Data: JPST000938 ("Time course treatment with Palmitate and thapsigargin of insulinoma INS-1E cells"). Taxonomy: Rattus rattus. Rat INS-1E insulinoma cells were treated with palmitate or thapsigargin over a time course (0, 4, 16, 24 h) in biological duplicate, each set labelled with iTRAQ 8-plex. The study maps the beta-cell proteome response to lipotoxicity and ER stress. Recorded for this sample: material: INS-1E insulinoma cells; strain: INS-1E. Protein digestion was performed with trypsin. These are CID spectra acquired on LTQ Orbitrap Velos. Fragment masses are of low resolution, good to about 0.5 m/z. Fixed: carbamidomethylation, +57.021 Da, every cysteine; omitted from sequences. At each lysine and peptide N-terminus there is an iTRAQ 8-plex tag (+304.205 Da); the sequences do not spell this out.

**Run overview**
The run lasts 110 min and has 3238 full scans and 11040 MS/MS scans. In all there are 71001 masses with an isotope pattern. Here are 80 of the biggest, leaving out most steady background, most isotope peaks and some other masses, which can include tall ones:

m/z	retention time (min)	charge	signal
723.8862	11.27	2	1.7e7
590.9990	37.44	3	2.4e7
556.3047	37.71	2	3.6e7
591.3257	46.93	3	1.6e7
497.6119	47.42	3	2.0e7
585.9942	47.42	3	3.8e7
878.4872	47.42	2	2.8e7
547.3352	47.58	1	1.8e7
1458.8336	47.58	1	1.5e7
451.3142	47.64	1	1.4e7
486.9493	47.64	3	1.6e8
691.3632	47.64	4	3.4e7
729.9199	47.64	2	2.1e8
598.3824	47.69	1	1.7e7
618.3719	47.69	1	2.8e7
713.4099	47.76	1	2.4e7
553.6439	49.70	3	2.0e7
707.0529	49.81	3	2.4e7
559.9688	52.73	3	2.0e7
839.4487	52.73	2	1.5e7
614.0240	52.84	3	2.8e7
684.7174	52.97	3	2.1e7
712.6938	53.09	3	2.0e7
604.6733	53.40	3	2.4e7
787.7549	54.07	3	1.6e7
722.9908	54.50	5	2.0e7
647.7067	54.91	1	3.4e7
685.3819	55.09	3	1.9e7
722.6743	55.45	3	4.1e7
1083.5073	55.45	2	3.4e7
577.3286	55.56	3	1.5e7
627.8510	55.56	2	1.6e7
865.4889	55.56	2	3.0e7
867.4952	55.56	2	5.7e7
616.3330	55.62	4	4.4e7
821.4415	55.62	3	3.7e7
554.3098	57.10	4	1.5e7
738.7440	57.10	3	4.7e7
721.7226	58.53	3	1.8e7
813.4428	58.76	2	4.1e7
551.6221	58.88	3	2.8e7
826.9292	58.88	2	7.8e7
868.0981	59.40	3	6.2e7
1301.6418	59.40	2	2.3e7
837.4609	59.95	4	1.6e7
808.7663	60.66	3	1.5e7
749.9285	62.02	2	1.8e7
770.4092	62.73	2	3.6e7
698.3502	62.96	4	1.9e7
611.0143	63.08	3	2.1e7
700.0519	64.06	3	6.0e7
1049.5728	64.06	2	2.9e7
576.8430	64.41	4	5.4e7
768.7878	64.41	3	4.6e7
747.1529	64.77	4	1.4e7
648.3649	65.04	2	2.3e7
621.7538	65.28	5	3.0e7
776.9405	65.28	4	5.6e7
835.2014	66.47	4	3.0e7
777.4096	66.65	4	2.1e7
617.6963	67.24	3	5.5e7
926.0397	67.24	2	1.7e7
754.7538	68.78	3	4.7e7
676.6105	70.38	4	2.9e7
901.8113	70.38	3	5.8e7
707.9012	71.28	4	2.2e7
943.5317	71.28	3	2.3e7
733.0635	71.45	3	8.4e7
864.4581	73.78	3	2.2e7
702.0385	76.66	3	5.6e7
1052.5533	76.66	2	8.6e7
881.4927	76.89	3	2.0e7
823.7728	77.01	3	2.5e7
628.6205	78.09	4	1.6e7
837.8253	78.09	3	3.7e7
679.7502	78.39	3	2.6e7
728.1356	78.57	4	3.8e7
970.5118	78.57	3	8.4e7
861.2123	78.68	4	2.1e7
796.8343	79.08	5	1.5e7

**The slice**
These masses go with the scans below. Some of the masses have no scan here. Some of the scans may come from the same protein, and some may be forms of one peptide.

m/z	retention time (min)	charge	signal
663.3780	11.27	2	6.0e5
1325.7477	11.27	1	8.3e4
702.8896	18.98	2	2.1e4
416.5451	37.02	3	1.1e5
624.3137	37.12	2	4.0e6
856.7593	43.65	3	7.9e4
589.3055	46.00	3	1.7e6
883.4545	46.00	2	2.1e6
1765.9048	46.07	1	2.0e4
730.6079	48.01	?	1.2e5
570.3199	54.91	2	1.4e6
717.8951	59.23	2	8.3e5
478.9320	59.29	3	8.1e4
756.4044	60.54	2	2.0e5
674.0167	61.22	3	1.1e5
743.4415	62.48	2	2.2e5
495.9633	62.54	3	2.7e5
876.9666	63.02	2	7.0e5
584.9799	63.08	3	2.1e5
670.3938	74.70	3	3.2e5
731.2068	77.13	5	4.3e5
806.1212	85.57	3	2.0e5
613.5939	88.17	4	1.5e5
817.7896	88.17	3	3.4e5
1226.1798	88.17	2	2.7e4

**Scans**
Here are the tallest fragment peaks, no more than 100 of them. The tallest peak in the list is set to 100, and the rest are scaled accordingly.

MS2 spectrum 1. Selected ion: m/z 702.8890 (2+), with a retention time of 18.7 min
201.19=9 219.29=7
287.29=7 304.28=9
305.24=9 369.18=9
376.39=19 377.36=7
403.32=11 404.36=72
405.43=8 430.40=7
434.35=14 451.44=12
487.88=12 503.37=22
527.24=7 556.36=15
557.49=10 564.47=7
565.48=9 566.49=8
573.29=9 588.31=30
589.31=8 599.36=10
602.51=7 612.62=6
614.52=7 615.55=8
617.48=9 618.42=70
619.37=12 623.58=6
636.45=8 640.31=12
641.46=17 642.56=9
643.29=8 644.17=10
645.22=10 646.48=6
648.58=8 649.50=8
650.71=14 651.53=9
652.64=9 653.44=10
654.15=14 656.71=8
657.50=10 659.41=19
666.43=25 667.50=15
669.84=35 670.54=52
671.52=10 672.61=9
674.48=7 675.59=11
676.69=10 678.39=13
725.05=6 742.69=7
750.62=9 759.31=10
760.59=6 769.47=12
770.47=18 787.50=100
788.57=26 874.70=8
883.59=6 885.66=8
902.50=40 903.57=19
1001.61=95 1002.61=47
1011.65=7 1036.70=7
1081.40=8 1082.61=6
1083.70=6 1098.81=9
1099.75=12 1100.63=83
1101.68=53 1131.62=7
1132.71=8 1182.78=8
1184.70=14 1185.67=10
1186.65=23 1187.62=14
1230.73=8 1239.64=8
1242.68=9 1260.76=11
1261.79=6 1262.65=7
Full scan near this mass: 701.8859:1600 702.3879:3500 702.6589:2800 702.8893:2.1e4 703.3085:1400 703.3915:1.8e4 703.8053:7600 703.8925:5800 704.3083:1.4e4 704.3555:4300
Leading candidate: VVDQQQVER
ID confidence: 0.99
Not ruled out: none in contention
What each peak is: {"787.50": "y6", "1001.61": "y8", "404.36": "b1", "618.42": "b3", "902.50": "y7", "788.57": "y6 isotope", "503.37": "b2", "659.41": "y5", "376.39": "a1", "903.57": "y7 isotope", "770.47": "y6-NH3", "619.37": "b3 isotope", "769.47": "y6-H2O", "403.32": "y3", "304.28": "y2", "405.43": "b1 isotope", "1230.73": "b8", "287.29": "y2-NH3", "1083.70": "b7-H2O"}

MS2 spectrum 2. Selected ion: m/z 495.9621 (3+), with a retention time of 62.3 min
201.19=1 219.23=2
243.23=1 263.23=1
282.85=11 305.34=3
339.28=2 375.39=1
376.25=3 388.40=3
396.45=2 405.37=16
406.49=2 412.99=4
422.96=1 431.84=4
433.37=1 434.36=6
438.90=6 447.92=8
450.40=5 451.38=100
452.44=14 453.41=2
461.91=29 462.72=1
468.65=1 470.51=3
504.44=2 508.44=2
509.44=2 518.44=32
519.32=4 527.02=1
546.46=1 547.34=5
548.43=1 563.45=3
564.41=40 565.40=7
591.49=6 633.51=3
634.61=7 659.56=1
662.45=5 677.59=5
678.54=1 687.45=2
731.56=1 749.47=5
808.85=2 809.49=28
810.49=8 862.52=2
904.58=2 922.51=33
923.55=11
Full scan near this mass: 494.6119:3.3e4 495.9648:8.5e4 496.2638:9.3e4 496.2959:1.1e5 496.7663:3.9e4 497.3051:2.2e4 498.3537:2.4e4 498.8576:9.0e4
Leading candidate: SGDIASSLK
ID confidence: 0.85
Not ruled out: EIDM(+15.99)LLK, probability 0.10
What each peak is (top candidate): {"451.38": "y1", "564.41": "y2", "922.51": "b7", "518.44": "b8(2+)", "461.91": "b7(2+) or y6(2+)", "809.49": "y5", "405.37": "y5(2+)", "452.44": "y1 isotope", "923.55": "b7 isotope", "282.85": "y2(2+) or b3(2+)", "810.49": "y5 isotope", "565.40": "y2 isotope", "434.36": "y1-NH3", "633.51": "y3-H2O", "509.44": "b8-H2O(2+)"}

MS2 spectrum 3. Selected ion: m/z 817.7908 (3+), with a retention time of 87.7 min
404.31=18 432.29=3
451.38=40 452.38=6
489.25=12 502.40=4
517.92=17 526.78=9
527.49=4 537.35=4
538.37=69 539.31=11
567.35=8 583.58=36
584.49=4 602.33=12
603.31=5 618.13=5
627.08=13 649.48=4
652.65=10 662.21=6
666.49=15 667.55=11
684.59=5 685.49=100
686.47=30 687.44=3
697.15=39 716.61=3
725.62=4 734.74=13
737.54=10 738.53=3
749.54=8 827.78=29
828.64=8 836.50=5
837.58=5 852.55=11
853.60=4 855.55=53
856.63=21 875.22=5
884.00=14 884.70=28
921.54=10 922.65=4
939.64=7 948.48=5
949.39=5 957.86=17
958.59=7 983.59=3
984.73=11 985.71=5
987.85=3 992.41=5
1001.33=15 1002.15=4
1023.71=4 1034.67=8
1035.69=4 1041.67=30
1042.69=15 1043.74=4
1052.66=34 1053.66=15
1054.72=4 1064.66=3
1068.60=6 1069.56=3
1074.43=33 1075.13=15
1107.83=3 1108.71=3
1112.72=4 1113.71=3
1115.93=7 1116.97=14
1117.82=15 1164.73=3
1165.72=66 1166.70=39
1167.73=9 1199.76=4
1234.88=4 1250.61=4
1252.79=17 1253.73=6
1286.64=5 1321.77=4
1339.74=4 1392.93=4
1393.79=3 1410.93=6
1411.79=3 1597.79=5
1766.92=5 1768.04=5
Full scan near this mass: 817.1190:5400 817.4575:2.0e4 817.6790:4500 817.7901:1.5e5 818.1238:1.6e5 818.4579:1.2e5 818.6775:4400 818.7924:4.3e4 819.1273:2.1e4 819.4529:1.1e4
Leading candidate: VYVADSLISSAGEGLFSK
ID confidence: 0.99
Not ruled out: none in contention
What each peak is: {"685.49": "y3", "538.37": "y2", "1165.72": "b8", "855.55": "y5", "451.38": "y1", "1166.70": "b8 isotope", "697.15": "b11-H2O(2+)", "583.58": "b8(2+)", "1052.66": "b7", "686.47": "y3 isotope", "1041.67": "y7", "827.78": "b14(2+)", "856.63": "y5 isotope", "404.31": "b1", "1252.79": "b9", "957.86": "b16(2+)", "1053.66": "b7 isotope", "666.49": "b3", "1001.33": "b17(2+)", "1042.69": "y7 isotope", "884.00": "b15(2+)", "734.74": "b12(2+)", "627.08": "b9(2+)", "984.73": "y6", "539.31": "y2 isotope", "852.55": "b5", "737.54": "b4", "921.54": "b6-H2O", "567.35": "b2", "1034.67": "b7-H2O", "939.64": "b6", "452.38": "y1 isotope", "1253.73": "b9 isotope", "1410.93": "b11", "1766.92": "b15", "837.58": "y5-H2O", "985.71": "y6 isotope", "1023.71": "y7-H2O", "1199.76": "y9", "1112.72": "y8", "1321.77": "b10-H2O", "1339.74": "b10", "1035.69": "b7-H2O isotope", "853.60": "b5 isotope", "922.65": "b6-H2O isotope", "738.53": "b4 isotope", "1113.71": "y8 isotope", "1411.79": "b11 isotope"}

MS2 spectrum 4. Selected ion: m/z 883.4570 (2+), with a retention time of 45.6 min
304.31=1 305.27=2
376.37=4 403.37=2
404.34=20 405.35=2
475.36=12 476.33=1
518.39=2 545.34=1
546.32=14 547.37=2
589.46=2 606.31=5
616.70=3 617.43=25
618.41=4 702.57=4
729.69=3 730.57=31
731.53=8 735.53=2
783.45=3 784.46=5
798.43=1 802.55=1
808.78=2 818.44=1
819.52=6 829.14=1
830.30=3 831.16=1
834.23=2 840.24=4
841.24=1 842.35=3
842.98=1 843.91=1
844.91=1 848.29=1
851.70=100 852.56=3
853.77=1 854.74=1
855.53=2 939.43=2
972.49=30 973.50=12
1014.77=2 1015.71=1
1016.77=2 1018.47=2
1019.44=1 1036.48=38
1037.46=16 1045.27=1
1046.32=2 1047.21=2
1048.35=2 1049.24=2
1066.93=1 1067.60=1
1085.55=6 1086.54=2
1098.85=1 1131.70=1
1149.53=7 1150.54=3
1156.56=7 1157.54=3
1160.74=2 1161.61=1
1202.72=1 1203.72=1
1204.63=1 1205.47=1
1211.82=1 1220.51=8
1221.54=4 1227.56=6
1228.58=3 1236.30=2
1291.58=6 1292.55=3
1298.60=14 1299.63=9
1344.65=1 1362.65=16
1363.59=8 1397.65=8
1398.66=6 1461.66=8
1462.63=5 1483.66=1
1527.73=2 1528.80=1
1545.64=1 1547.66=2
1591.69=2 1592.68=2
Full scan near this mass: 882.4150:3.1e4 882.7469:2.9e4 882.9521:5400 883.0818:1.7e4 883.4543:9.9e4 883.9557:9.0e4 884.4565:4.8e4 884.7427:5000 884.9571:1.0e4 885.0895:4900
Leading candidate: VAAALPGM(+15.99)ESTQDR
ID confidence: 0.99
Not ruled out: none in contention
What each peak is: {"1036.48": "y9", "730.57": "b5", "617.43": "b4", "404.34": "b1", "1037.46": "y9 isotope", "1362.65": "y13", "546.32": "b3", "475.36": "b2", "1363.59": "y13 isotope", "731.53": "b5 isotope", "1220.51": "y11", "1149.53": "y10", "1291.58": "y12", "606.31": "y5", "618.41": "b4 isotope", "1221.54": "y11 isotope", "702.57": "a5", "376.37": "a1", "1150.54": "y10 isotope", "1292.55": "y12 isotope", "1591.69": "b13", "547.37": "b3 isotope", "1592.68": "b13 isotope", "405.35": "b1 isotope", "476.33": "b2 isotope"}

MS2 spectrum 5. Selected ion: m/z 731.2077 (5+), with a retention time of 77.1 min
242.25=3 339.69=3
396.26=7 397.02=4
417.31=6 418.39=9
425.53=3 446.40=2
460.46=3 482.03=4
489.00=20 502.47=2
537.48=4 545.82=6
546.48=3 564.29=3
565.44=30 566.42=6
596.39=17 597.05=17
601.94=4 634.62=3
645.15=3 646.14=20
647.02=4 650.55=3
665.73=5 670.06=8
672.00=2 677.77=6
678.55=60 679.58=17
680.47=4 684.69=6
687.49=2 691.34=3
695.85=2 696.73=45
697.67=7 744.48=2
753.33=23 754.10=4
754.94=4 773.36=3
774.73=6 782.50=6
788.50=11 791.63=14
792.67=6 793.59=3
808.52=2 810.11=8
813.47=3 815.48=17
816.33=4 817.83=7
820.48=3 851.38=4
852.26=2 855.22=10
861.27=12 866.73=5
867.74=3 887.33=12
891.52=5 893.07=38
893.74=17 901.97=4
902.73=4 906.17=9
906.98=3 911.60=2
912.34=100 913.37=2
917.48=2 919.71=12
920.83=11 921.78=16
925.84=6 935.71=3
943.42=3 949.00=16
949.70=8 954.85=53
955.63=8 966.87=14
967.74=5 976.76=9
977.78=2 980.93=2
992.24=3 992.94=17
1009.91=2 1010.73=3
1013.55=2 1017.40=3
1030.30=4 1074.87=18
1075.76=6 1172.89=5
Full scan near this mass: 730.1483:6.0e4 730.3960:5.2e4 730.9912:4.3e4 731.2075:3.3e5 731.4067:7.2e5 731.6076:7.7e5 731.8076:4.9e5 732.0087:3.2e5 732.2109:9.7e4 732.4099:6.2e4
Leading candidate: LFILQGPEEDREAESELTVTQLKELR
ID confidence: 0.99
Not ruled out: none in contention
What each peak is: {"678.55": "b3", "954.85": "y22(3+)", "696.73": "y9(2+)", "893.07": "y20(3+) or b13-H2O(2+)", "565.44": "b2", "753.33": "y10(2+)", "646.14": "y8(2+)", "489.00": "b6(2+)", "1074.87": "b16(2+)", "596.39": "y7(2+)", "679.58": "b3 isotope", "791.63": "b4", "966.87": "b14(2+)", "919.71": "b5", "861.27": "y12(2+)", "418.39": "b1", "976.76": "b6", "792.67": "b4 isotope", "566.42": "b2 isotope", "417.31": "y3", "650.55": "a3", "977.78": "b6 isotope"}

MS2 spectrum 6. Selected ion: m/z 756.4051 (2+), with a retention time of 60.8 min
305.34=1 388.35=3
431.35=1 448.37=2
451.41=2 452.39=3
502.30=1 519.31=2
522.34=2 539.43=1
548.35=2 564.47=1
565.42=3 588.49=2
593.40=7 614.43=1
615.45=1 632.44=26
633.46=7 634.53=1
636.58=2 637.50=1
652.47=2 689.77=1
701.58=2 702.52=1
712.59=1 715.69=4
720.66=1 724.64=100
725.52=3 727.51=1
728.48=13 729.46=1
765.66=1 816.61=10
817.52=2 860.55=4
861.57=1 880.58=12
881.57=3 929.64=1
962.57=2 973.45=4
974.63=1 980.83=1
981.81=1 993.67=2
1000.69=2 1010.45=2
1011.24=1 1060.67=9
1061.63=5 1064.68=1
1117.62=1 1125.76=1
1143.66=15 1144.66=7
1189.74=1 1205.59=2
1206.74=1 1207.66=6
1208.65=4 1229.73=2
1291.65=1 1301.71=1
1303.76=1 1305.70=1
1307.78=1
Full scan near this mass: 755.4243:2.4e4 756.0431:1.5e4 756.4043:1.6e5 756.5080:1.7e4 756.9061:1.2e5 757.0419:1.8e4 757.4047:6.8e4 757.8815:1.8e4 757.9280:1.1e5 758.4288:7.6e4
Leading candidate: M(+15.99)SLIDLAGSER
ID confidence: 0.99
Not ruled out: none in contention
What each peak is: {"632.44": "y6", "880.58": "b5", "1060.67": "y10", "633.46": "y6 isotope", "1061.63": "y10 isotope", "860.55": "y8", "452.39": "b1", "881.57": "b5 isotope", "861.57": "y8 isotope"}

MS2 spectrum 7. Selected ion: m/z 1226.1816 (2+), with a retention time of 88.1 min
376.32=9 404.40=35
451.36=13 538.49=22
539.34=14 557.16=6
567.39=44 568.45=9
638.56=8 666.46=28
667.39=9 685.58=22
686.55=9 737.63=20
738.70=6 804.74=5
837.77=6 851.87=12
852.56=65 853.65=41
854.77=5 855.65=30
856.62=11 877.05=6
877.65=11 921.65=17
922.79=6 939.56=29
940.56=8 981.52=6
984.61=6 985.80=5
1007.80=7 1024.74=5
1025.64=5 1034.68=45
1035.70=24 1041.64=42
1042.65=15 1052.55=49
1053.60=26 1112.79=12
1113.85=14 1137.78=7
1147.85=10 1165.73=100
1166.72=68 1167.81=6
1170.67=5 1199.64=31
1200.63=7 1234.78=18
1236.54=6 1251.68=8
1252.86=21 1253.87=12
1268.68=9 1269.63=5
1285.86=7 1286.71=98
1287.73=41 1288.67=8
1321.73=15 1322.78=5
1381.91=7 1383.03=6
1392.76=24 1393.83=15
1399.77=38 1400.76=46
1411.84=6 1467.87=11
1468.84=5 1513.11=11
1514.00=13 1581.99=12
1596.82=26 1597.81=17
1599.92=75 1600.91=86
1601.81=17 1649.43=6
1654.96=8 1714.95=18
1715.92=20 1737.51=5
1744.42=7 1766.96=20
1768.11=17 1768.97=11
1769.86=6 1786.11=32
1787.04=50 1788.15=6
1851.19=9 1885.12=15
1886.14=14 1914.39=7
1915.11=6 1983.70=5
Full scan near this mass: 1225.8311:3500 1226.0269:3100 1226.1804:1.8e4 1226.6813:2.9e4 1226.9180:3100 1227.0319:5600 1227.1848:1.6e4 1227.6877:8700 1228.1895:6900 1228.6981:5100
Same neutral mass as scan 3, at another charge and at about the same time. Shared peaks include that scan's y1, y2, y3, y5, y6, y7, y8 and y9.
Leading candidate: VYVADSLISSAGEGLFSK
ID confidence: 0.99
Not ruled out: none in contention
What each peak is: {"1165.73": "b8", "1286.71": "y10", "1600.91": "y13 isotope", "1599.92": "y13", "1166.72": "b8 isotope", "852.56": "b5", "1052.55": "b7", "1034.68": "b7-H2O", "567.39": "b2", "1041.64": "y7", "853.65": "b5 isotope", "1287.73": "y10 isotope", "1399.77": "y11", "404.40": "b1", "1786.11": "y15", "1199.64": "y9", "855.65": "y5", "939.56": "b6", "666.46": "b3", "1596.82": "b13", "1053.60": "b7 isotope", "1392.76": "b11-H2O", "1035.70": "b7-H2O isotope", "538.49": "y2", "685.58": "y3", "1252.86": "b9", "1715.92": "y14 isotope", "737.63": "b4", "1766.96": "b15", "1714.95": "y14", "1234.78": "b9-H2O", "1597.81": "b13 isotope", "921.65": "b6-H2O", "1768.11": "b15 isotope", "1042.65": "y7 isotope", "1321.73": "b10-H2O", "1393.83": "b11-H2O isotope", "1885.12": "y16", "1886.14": "y16 isotope", "451.36": "y1", "1112.79": "y8", "1581.99": "y13-H2O", "1253.87": "b9 isotope", "856.62": "y5 isotope", "1467.87": "b12", "1147.85": "b8-H2O", "667.39": "b3 isotope", "568.45": "b2 isotope", "1268.68": "y10-H2O", "686.55": "y3 isotope", "376.32": "a1", "638.56": "a3", "940.56": "b6 isotope", "1381.91": "y11-H2O", "1200.63": "y9 isotope", "1137.78": "a8", "984.61": "y6", "922.79": "b6-H2O isotope", "1383.03": "y11-H2O isotope", "738.70": "b4 isotope", "1468.84": "b12 isotope"}

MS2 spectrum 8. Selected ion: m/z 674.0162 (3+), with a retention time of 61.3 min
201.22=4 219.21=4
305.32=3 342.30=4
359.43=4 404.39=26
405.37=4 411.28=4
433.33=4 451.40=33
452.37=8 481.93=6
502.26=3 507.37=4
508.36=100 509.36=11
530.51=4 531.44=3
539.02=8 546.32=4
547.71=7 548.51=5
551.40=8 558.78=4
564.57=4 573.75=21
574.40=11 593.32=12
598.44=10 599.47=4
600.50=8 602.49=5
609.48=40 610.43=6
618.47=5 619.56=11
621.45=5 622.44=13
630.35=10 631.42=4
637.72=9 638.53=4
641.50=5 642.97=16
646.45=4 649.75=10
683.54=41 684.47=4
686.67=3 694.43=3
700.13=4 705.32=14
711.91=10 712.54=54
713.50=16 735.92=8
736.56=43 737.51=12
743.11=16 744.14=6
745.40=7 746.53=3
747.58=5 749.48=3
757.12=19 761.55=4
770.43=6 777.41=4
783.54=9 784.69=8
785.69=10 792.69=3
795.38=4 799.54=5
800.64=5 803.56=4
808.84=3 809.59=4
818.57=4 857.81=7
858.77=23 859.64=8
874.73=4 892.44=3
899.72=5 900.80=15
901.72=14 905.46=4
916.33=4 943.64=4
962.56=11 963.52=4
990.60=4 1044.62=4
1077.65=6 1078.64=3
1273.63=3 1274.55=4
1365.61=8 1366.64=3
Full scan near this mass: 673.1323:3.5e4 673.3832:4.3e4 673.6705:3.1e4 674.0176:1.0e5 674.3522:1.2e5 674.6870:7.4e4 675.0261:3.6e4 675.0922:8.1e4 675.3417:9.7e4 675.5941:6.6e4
Leading candidate: VFANPEDCAGFGK
ID confidence: 0.99
Not ruled out: none in contention
What each peak is: {"508.36": "y2", "712.54": "y4", "736.56": "b4", "683.54": "b10(2+)", "451.40": "y1", "404.39": "b1", "757.12": "b11(2+)", "713.50": "y4 isotope", "642.97": "y9(2+)", "622.44": "b3", "737.51": "b4 isotope", "509.36": "y2 isotope", "962.56": "b6", "619.56": "b8(2+)", "785.69": "b12(2+)", "783.54": "y5", "452.37": "y1 isotope", "551.40": "b2", "1077.65": "b7", "481.93": "b6(2+)", "963.52": "b6 isotope", "405.37": "b1 isotope", "943.64": "y6", "1078.64": "b7 isotope"}

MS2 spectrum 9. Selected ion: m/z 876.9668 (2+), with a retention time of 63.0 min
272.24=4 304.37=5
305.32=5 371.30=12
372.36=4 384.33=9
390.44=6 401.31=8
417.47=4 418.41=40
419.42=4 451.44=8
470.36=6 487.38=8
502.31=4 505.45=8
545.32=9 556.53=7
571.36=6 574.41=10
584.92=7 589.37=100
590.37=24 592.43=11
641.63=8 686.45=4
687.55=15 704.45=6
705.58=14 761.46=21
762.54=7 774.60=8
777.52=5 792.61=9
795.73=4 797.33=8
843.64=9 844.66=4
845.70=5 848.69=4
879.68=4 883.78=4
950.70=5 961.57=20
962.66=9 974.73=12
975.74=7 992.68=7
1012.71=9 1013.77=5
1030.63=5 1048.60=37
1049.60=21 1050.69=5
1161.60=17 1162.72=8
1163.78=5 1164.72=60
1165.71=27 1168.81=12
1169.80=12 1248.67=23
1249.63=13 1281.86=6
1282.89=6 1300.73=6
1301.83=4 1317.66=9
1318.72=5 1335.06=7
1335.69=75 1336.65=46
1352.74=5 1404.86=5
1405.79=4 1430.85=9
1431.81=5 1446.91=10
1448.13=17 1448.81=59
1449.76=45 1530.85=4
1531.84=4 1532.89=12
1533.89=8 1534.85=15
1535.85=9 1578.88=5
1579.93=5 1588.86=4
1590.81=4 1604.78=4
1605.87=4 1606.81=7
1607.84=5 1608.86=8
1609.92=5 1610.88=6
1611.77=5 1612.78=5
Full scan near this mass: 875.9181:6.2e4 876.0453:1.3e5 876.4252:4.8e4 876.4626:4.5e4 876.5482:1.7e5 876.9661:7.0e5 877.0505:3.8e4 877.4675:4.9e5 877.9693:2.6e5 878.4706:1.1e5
Leading candidate: LSSLSSLGDSTPER
ID confidence: 0.99
Not ruled out: none in contention
What each peak is: {"589.37": "y5", "1335.69": "y13", "1164.72": "b9", "1336.65": "y13 isotope", "418.41": "b1", "1048.60": "y10", "1165.71": "b9 isotope", "590.37": "y5 isotope", "1248.67": "y12", "761.46": "y7", "961.57": "y9", "1161.60": "y11", "687.55": "b4-H2O", "705.58": "b4", "1249.63": "y12 isotope", "974.73": "b7-H2O", "592.43": "b3", "574.41": "b3-H2O", "384.33": "y3-NH3", "1317.66": "y13-H2O", "792.61": "b5", "962.66": "y9 isotope", "401.31": "y3", "487.38": "b2-H2O", "1162.72": "y11 isotope", "505.45": "b2", "774.60": "b5-H2O", "975.74": "b7-H2O isotope", "992.68": "b7", "762.54": "y7 isotope", "390.44": "a1", "571.36": "y5-H2O", "704.45": "y6", "1352.74": "b11", "1578.88": "b13", "304.37": "y2", "1030.63": "y10-H2O", "1579.93": "b13 isotope", "419.42": "b1 isotope", "502.31": "y4", "879.68": "b6", "686.45": "y6-H2O"}

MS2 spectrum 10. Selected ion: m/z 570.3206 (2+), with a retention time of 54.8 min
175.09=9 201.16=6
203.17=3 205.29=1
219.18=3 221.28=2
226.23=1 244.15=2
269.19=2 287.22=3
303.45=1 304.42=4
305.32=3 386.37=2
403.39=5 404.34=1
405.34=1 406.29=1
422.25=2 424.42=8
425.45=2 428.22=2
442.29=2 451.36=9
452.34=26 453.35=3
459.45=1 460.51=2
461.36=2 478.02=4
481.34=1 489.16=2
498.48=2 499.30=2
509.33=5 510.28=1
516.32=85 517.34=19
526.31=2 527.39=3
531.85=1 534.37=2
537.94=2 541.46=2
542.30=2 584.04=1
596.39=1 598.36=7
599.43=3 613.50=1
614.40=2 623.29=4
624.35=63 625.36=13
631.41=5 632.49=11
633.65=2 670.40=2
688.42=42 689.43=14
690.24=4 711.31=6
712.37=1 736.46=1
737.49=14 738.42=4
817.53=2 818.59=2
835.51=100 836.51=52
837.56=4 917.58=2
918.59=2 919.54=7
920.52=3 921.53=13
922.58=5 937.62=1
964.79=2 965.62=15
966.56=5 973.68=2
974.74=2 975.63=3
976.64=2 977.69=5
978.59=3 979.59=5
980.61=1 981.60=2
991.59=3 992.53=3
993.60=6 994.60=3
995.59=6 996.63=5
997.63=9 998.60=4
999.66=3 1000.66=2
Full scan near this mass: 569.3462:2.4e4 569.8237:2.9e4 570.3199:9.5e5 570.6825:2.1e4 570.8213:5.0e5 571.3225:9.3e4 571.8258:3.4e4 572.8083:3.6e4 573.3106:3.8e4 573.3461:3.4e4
Leading candidate: FGDIVER
ID confidence: 0.99
Not ruled out: none in contention
What each peak is: {"516.32": "y4", "624.35": "b3", "688.42": "y6", "452.34": "b1", "517.34": "y4 isotope", "965.62": "b6", "689.43": "y6 isotope", "737.49": "b4", "625.36": "b3 isotope", "175.09": "y1", "424.42": "a1", "966.56": "b6 isotope", "631.41": "y5", "403.39": "y3", "509.33": "b2", "738.42": "b4 isotope", "453.35": "b1 isotope", "287.22": "y2-NH3", "818.59": "b5-H2O", "614.40": "y5-NH3", "404.34": "y3 isotope", "510.28": "b2 isotope"}

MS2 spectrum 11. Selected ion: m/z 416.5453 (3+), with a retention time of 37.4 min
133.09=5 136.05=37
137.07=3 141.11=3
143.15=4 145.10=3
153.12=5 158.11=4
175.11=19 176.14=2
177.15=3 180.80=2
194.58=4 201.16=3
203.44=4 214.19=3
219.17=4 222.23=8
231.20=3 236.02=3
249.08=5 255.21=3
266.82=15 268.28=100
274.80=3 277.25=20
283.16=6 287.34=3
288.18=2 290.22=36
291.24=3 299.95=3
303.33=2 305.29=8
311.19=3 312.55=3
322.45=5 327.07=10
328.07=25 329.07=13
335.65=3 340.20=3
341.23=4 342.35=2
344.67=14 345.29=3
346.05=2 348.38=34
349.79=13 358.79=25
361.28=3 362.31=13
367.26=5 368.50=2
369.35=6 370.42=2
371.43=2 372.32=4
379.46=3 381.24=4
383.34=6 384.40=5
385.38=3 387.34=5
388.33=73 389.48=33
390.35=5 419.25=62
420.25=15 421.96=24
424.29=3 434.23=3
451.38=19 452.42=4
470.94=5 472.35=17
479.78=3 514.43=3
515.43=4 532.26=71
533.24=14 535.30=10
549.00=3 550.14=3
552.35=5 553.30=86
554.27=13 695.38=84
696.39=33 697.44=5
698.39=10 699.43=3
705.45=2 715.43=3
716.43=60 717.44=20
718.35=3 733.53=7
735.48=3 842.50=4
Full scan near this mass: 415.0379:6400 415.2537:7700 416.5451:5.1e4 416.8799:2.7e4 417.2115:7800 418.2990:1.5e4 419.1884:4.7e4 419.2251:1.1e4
Leading candidate: TM(+15.99)YLEDR
ID confidence: 0.99
Not ruled out: none in contention
What each peak is: {"553.30": "b2", "695.38": "y5", "532.26": "y4", "419.25": "y3", "716.43": "b3", "136.05": "imm. Y", "290.22": "y2", "348.38": "y5(2+)", "696.39": "y5 isotope", "421.96": "y6(2+)", "717.44": "b3 isotope", "175.11": "y1", "420.25": "y3 isotope", "266.82": "y4(2+)", "533.24": "y4 isotope", "554.27": "b2 isotope", "698.39": "b3-H2O", "535.30": "b2-H2O", "842.50": "y6", "699.43": "b3-H2O isotope"}

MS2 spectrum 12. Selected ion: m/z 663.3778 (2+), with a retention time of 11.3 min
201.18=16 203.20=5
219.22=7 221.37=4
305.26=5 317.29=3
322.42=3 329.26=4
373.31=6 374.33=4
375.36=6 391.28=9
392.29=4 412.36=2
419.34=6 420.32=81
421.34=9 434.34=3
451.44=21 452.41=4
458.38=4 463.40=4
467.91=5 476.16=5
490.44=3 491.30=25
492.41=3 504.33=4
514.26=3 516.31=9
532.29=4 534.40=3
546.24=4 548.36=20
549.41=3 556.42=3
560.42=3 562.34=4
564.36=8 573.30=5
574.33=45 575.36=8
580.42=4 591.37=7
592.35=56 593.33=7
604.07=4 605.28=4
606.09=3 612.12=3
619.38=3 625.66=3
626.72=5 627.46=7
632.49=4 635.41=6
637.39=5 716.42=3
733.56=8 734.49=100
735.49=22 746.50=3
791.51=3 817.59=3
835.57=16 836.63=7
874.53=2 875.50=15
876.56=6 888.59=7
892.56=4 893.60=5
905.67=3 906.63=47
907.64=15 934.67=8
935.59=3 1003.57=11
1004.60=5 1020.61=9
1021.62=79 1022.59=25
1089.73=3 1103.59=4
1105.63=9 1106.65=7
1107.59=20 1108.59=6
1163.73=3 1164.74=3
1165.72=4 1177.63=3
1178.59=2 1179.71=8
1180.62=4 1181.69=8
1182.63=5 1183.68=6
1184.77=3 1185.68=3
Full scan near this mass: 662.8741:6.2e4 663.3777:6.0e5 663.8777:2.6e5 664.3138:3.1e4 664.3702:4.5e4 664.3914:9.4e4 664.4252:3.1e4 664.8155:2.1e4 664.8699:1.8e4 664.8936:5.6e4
Leading candidate: DATPGEK
ID confidence: 0.99
Not ruled out: none in contention
What each peak is: {"734.49": "y4", "420.32": "b1", "592.35": "b3", "906.63": "y6", "574.33": "b3-H2O", "491.30": "b2", "735.49": "y4 isotope", "451.44": "y1", "835.57": "y5", "875.50": "b6", "907.64": "y6 isotope", "421.34": "b1 isotope", "564.36": "a3", "593.33": "b3 isotope", "836.63": "y5 isotope", "888.59": "y6-H2O", "876.56": "b6 isotope", "637.39": "y3", "463.40": "a2", "580.42": "y2", "452.41": "y1 isotope", "434.34": "y1-NH3", "492.41": "b2 isotope", "746.50": "b5", "817.59": "y5-H2O"}

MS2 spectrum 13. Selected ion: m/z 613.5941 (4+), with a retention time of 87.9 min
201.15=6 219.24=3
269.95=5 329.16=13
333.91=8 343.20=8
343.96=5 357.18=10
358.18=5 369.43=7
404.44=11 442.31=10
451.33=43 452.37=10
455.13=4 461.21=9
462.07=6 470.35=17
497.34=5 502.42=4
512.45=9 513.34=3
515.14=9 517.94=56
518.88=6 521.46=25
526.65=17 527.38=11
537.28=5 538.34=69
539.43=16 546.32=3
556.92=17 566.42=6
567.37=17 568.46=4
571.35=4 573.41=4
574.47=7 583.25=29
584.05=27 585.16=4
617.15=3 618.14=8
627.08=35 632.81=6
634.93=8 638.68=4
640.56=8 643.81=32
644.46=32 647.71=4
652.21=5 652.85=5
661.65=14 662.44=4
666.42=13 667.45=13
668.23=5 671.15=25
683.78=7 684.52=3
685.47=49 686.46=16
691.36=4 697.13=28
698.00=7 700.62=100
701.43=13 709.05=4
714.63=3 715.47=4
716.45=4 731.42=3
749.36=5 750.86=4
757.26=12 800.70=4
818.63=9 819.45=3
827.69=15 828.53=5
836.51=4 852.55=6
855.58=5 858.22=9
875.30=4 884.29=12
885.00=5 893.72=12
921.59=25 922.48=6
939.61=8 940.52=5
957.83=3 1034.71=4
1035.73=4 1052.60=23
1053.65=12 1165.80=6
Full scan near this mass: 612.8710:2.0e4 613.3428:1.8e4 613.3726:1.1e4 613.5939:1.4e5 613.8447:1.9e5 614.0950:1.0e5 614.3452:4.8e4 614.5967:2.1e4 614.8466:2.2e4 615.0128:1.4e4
Same neutral mass as scan 7, in a different charge state and at about the same time. Shared peaks include that scan's b5, b6, b7, b8, y1, y2, y3 and y5.
Leading candidate: VYVADSLISSAGEGLFSK
ID confidence: 0.99
Not ruled out: none in contention
What each peak is: {"700.62": "y11(2+)", "538.34": "y2", "685.47": "y3", "451.33": "y1", "627.08": "b9(2+)", "643.81": "y10(2+)", "697.13": "b11-H2O(2+)", "521.46": "y7(2+)", "921.59": "b6-H2O", "1052.60": "b7", "567.37": "b2", "556.92": "y8(2+)", "539.43": "y2 isotope", "686.46": "y3 isotope", "827.69": "b14(2+)", "666.42": "b3", "1053.65": "b7 isotope", "757.26": "y12(2+)", "893.72": "y15(2+)", "404.44": "b1", "452.37": "y1 isotope", "858.22": "y14(2+)", "818.63": "b14-H2O(2+)", "939.61": "b6", "1165.80": "b8", "922.48": "b6-H2O isotope", "852.55": "b5", "855.58": "y5", "940.52": "b6 isotope", "568.46": "b2 isotope"}

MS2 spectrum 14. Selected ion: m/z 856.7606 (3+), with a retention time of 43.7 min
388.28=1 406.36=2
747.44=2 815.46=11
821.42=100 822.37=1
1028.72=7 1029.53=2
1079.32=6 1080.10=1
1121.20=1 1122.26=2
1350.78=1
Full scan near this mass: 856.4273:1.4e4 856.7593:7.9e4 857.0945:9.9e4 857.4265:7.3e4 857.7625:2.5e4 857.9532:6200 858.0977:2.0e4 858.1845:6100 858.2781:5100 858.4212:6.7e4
Leading candidate: AEEAAEAELM(+15.99)EAWASTARRR
ID confidence: 0.60
Not ruled out: other, probability 0.40
What each peak is: {"1350.78": "y11"}

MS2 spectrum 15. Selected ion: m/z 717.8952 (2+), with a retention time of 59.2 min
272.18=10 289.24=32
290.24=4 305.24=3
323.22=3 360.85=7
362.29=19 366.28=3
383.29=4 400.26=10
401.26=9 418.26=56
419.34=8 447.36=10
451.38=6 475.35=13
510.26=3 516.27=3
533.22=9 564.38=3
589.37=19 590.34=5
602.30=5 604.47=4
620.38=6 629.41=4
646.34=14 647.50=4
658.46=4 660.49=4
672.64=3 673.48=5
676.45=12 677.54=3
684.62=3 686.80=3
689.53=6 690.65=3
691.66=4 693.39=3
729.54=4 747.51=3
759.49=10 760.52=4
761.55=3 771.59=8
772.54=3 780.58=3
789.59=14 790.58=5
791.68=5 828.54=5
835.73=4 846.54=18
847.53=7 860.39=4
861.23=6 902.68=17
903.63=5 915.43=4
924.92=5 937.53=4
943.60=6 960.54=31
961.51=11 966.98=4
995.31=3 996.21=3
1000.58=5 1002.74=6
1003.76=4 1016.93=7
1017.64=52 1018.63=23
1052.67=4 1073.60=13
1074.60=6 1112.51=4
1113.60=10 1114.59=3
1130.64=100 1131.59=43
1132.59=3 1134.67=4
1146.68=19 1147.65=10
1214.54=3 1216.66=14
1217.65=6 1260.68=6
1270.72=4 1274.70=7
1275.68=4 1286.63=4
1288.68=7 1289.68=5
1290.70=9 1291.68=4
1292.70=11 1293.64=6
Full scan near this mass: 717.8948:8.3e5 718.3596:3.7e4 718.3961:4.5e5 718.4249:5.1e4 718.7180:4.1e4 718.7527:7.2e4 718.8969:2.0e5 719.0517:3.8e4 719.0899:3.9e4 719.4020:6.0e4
Leading candidate: GLNSLLDENR
ID confidence: 0.99
Not ruled out: none in contention
What each peak is: {"418.26": "y3", "1017.64": "b7", "289.24": "y2", "960.54": "y8", "1018.63": "b7 isotope", "1146.68": "b8", "589.37": "b3", "362.29": "b1", "846.54": "y7", "902.68": "b6", "789.59": "b5", "646.34": "y5", "475.35": "b2", "1073.60": "y9", "676.45": "b4", "961.51": "y8 isotope", "447.36": "a2", "1147.65": "b8 isotope", "400.26": "y3-H2O", "272.18": "y2-NH3", "759.49": "y6", "533.22": "y4", "419.34": "y3 isotope", "771.59": "b5-H2O", "847.53": "y7 isotope", "1260.68": "b9", "1074.60": "y9 isotope", "790.58": "b5 isotope", "1000.58": "b7-NH3", "903.63": "b6 isotope", "828.54": "y7-H2O", "590.34": "b3 isotope", "658.46": "b4-H2O", "629.41": "y5-NH3", "760.52": "y6 isotope", "647.50": "y5 isotope", "677.54": "b4 isotope", "516.27": "y4-NH3"}

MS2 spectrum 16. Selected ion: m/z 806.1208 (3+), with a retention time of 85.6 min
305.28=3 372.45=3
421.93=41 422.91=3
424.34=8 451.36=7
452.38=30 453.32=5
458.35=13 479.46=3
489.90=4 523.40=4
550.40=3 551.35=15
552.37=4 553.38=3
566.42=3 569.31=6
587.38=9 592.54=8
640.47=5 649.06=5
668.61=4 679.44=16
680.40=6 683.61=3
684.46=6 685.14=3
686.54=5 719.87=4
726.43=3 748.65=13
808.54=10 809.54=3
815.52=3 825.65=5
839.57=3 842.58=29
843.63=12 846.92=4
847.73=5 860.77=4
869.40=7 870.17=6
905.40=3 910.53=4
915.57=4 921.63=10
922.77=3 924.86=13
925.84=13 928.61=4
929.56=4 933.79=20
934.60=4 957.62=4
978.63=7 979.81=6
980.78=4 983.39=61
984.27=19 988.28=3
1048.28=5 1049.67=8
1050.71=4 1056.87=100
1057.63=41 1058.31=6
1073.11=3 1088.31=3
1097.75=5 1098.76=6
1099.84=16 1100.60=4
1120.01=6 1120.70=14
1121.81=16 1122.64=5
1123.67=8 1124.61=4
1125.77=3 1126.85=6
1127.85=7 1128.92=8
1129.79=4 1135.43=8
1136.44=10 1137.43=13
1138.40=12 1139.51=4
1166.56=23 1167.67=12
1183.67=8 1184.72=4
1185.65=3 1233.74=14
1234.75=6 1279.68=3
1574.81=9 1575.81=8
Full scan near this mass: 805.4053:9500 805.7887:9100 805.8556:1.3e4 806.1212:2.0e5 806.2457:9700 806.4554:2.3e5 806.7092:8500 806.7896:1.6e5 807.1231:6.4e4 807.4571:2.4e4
Leading candidate: FVQELGAALPEDVRELAVR
ID confidence: 0.99
Not ruled out: none in contention
What each peak is: {"983.39": "y18(2+)", "421.93": "y7(2+)", "452.38": "b1", "842.58": "y7", "933.79": "y17(2+)", "1121.81": "b18(2+)", "679.44": "b3", "551.35": "b2", "1120.70": "b8", "1233.74": "b9", "748.65": "y14(2+)", "458.35": "y4", "843.63": "y7 isotope", "808.54": "b4", "921.63": "b5", "1574.81": "b12", "587.38": "y5", "592.54": "y10(2+)", "424.34": "a1", "1575.81": "b12 isotope", "1183.67": "y10", "1049.67": "b7", "978.63": "b6", "684.46": "y12(2+)", "1234.75": "b9 isotope", "680.40": "b3 isotope", "649.06": "y11(2+)", "453.32": "b1 isotope", "1184.72": "y10 isotope", "552.37": "b2 isotope", "957.62": "y8", "915.57": "b14(2+)", "1050.71": "b7 isotope", "523.40": "a2", "922.77": "b5 isotope", "809.54": "b4 isotope", "726.43": "y6-NH3"}

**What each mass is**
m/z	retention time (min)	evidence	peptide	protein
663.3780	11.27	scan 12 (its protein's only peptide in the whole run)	DATPGEK	Ercc6l (rests on one peptide)
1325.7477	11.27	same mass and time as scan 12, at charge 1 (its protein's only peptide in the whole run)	DATPGEK	Ercc6l (rests on one peptide)
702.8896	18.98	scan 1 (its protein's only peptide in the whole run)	VVDQQQVER	Atrx (rests on one peptide)
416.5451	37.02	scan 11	TM(+15.99)YLEDR	Rab6a
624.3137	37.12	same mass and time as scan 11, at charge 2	TM(+15.99)YLEDR	Rab6a
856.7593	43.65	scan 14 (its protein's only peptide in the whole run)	AEEAAEAELM(+15.99)EAWASTARRR (uncertain)	Pnma8a, if the peptide is right (rests on one peptide)
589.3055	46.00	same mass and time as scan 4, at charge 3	VAAALPGM(+15.99)ESTQDR	Rab6a
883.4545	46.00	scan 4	VAAALPGM(+15.99)ESTQDR	Rab6a
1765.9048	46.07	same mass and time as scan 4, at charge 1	VAAALPGM(+15.99)ESTQDR	Rab6a
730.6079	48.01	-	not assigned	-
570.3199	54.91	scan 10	FGDIVER	Polr3a
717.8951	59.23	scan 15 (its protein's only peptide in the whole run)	GLNSLLDENR	Cul4b (rests on one peptide)
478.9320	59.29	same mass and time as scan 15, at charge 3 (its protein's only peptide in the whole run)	GLNSLLDENR	Cul4b (rests on one peptide)
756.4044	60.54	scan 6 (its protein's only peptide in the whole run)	M(+15.99)SLIDLAGSER	Kif18b (rests on one peptide)
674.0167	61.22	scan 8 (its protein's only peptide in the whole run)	VFANPEDCAGFGK	Mgst1 (rests on one peptide)
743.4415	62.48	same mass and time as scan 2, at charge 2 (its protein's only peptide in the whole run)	SGDIASSLK	Ttc27 (rests on one peptide)
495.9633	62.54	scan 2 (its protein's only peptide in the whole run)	SGDIASSLK	Ttc27 (rests on one peptide)
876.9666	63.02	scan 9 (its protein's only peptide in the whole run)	LSSLSSLGDSTPER	Arhgef11 (rests on one peptide)
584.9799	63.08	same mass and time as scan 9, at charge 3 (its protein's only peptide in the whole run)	LSSLSSLGDSTPER	Arhgef11 (rests on one peptide)
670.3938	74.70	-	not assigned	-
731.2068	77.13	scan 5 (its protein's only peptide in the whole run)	LFILQGPEEDREAESELTVTQLKELR	Slc4a1ap (rests on one peptide)
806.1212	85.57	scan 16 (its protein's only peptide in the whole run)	FVQELGAALPEDVRELAVR	Nsl1 (rests on one peptide)
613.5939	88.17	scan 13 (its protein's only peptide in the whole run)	VYVADSLISSAGEGLFSK	Setd7 (rests on one peptide)
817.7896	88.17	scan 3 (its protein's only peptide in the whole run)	VYVADSLISSAGEGLFSK	Setd7 (rests on one peptide)
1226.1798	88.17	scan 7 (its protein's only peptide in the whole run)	VYVADSLISSAGEGLFSK	Setd7 (rests on one peptide)

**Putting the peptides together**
- Scans 4 and 11: 2 peptides of Ras-related protein Rab-6A (Rab6a, Q9WVB1, Rattus norvegicus). These scans cover residues 54-60 and 170-183 of its 208 residues.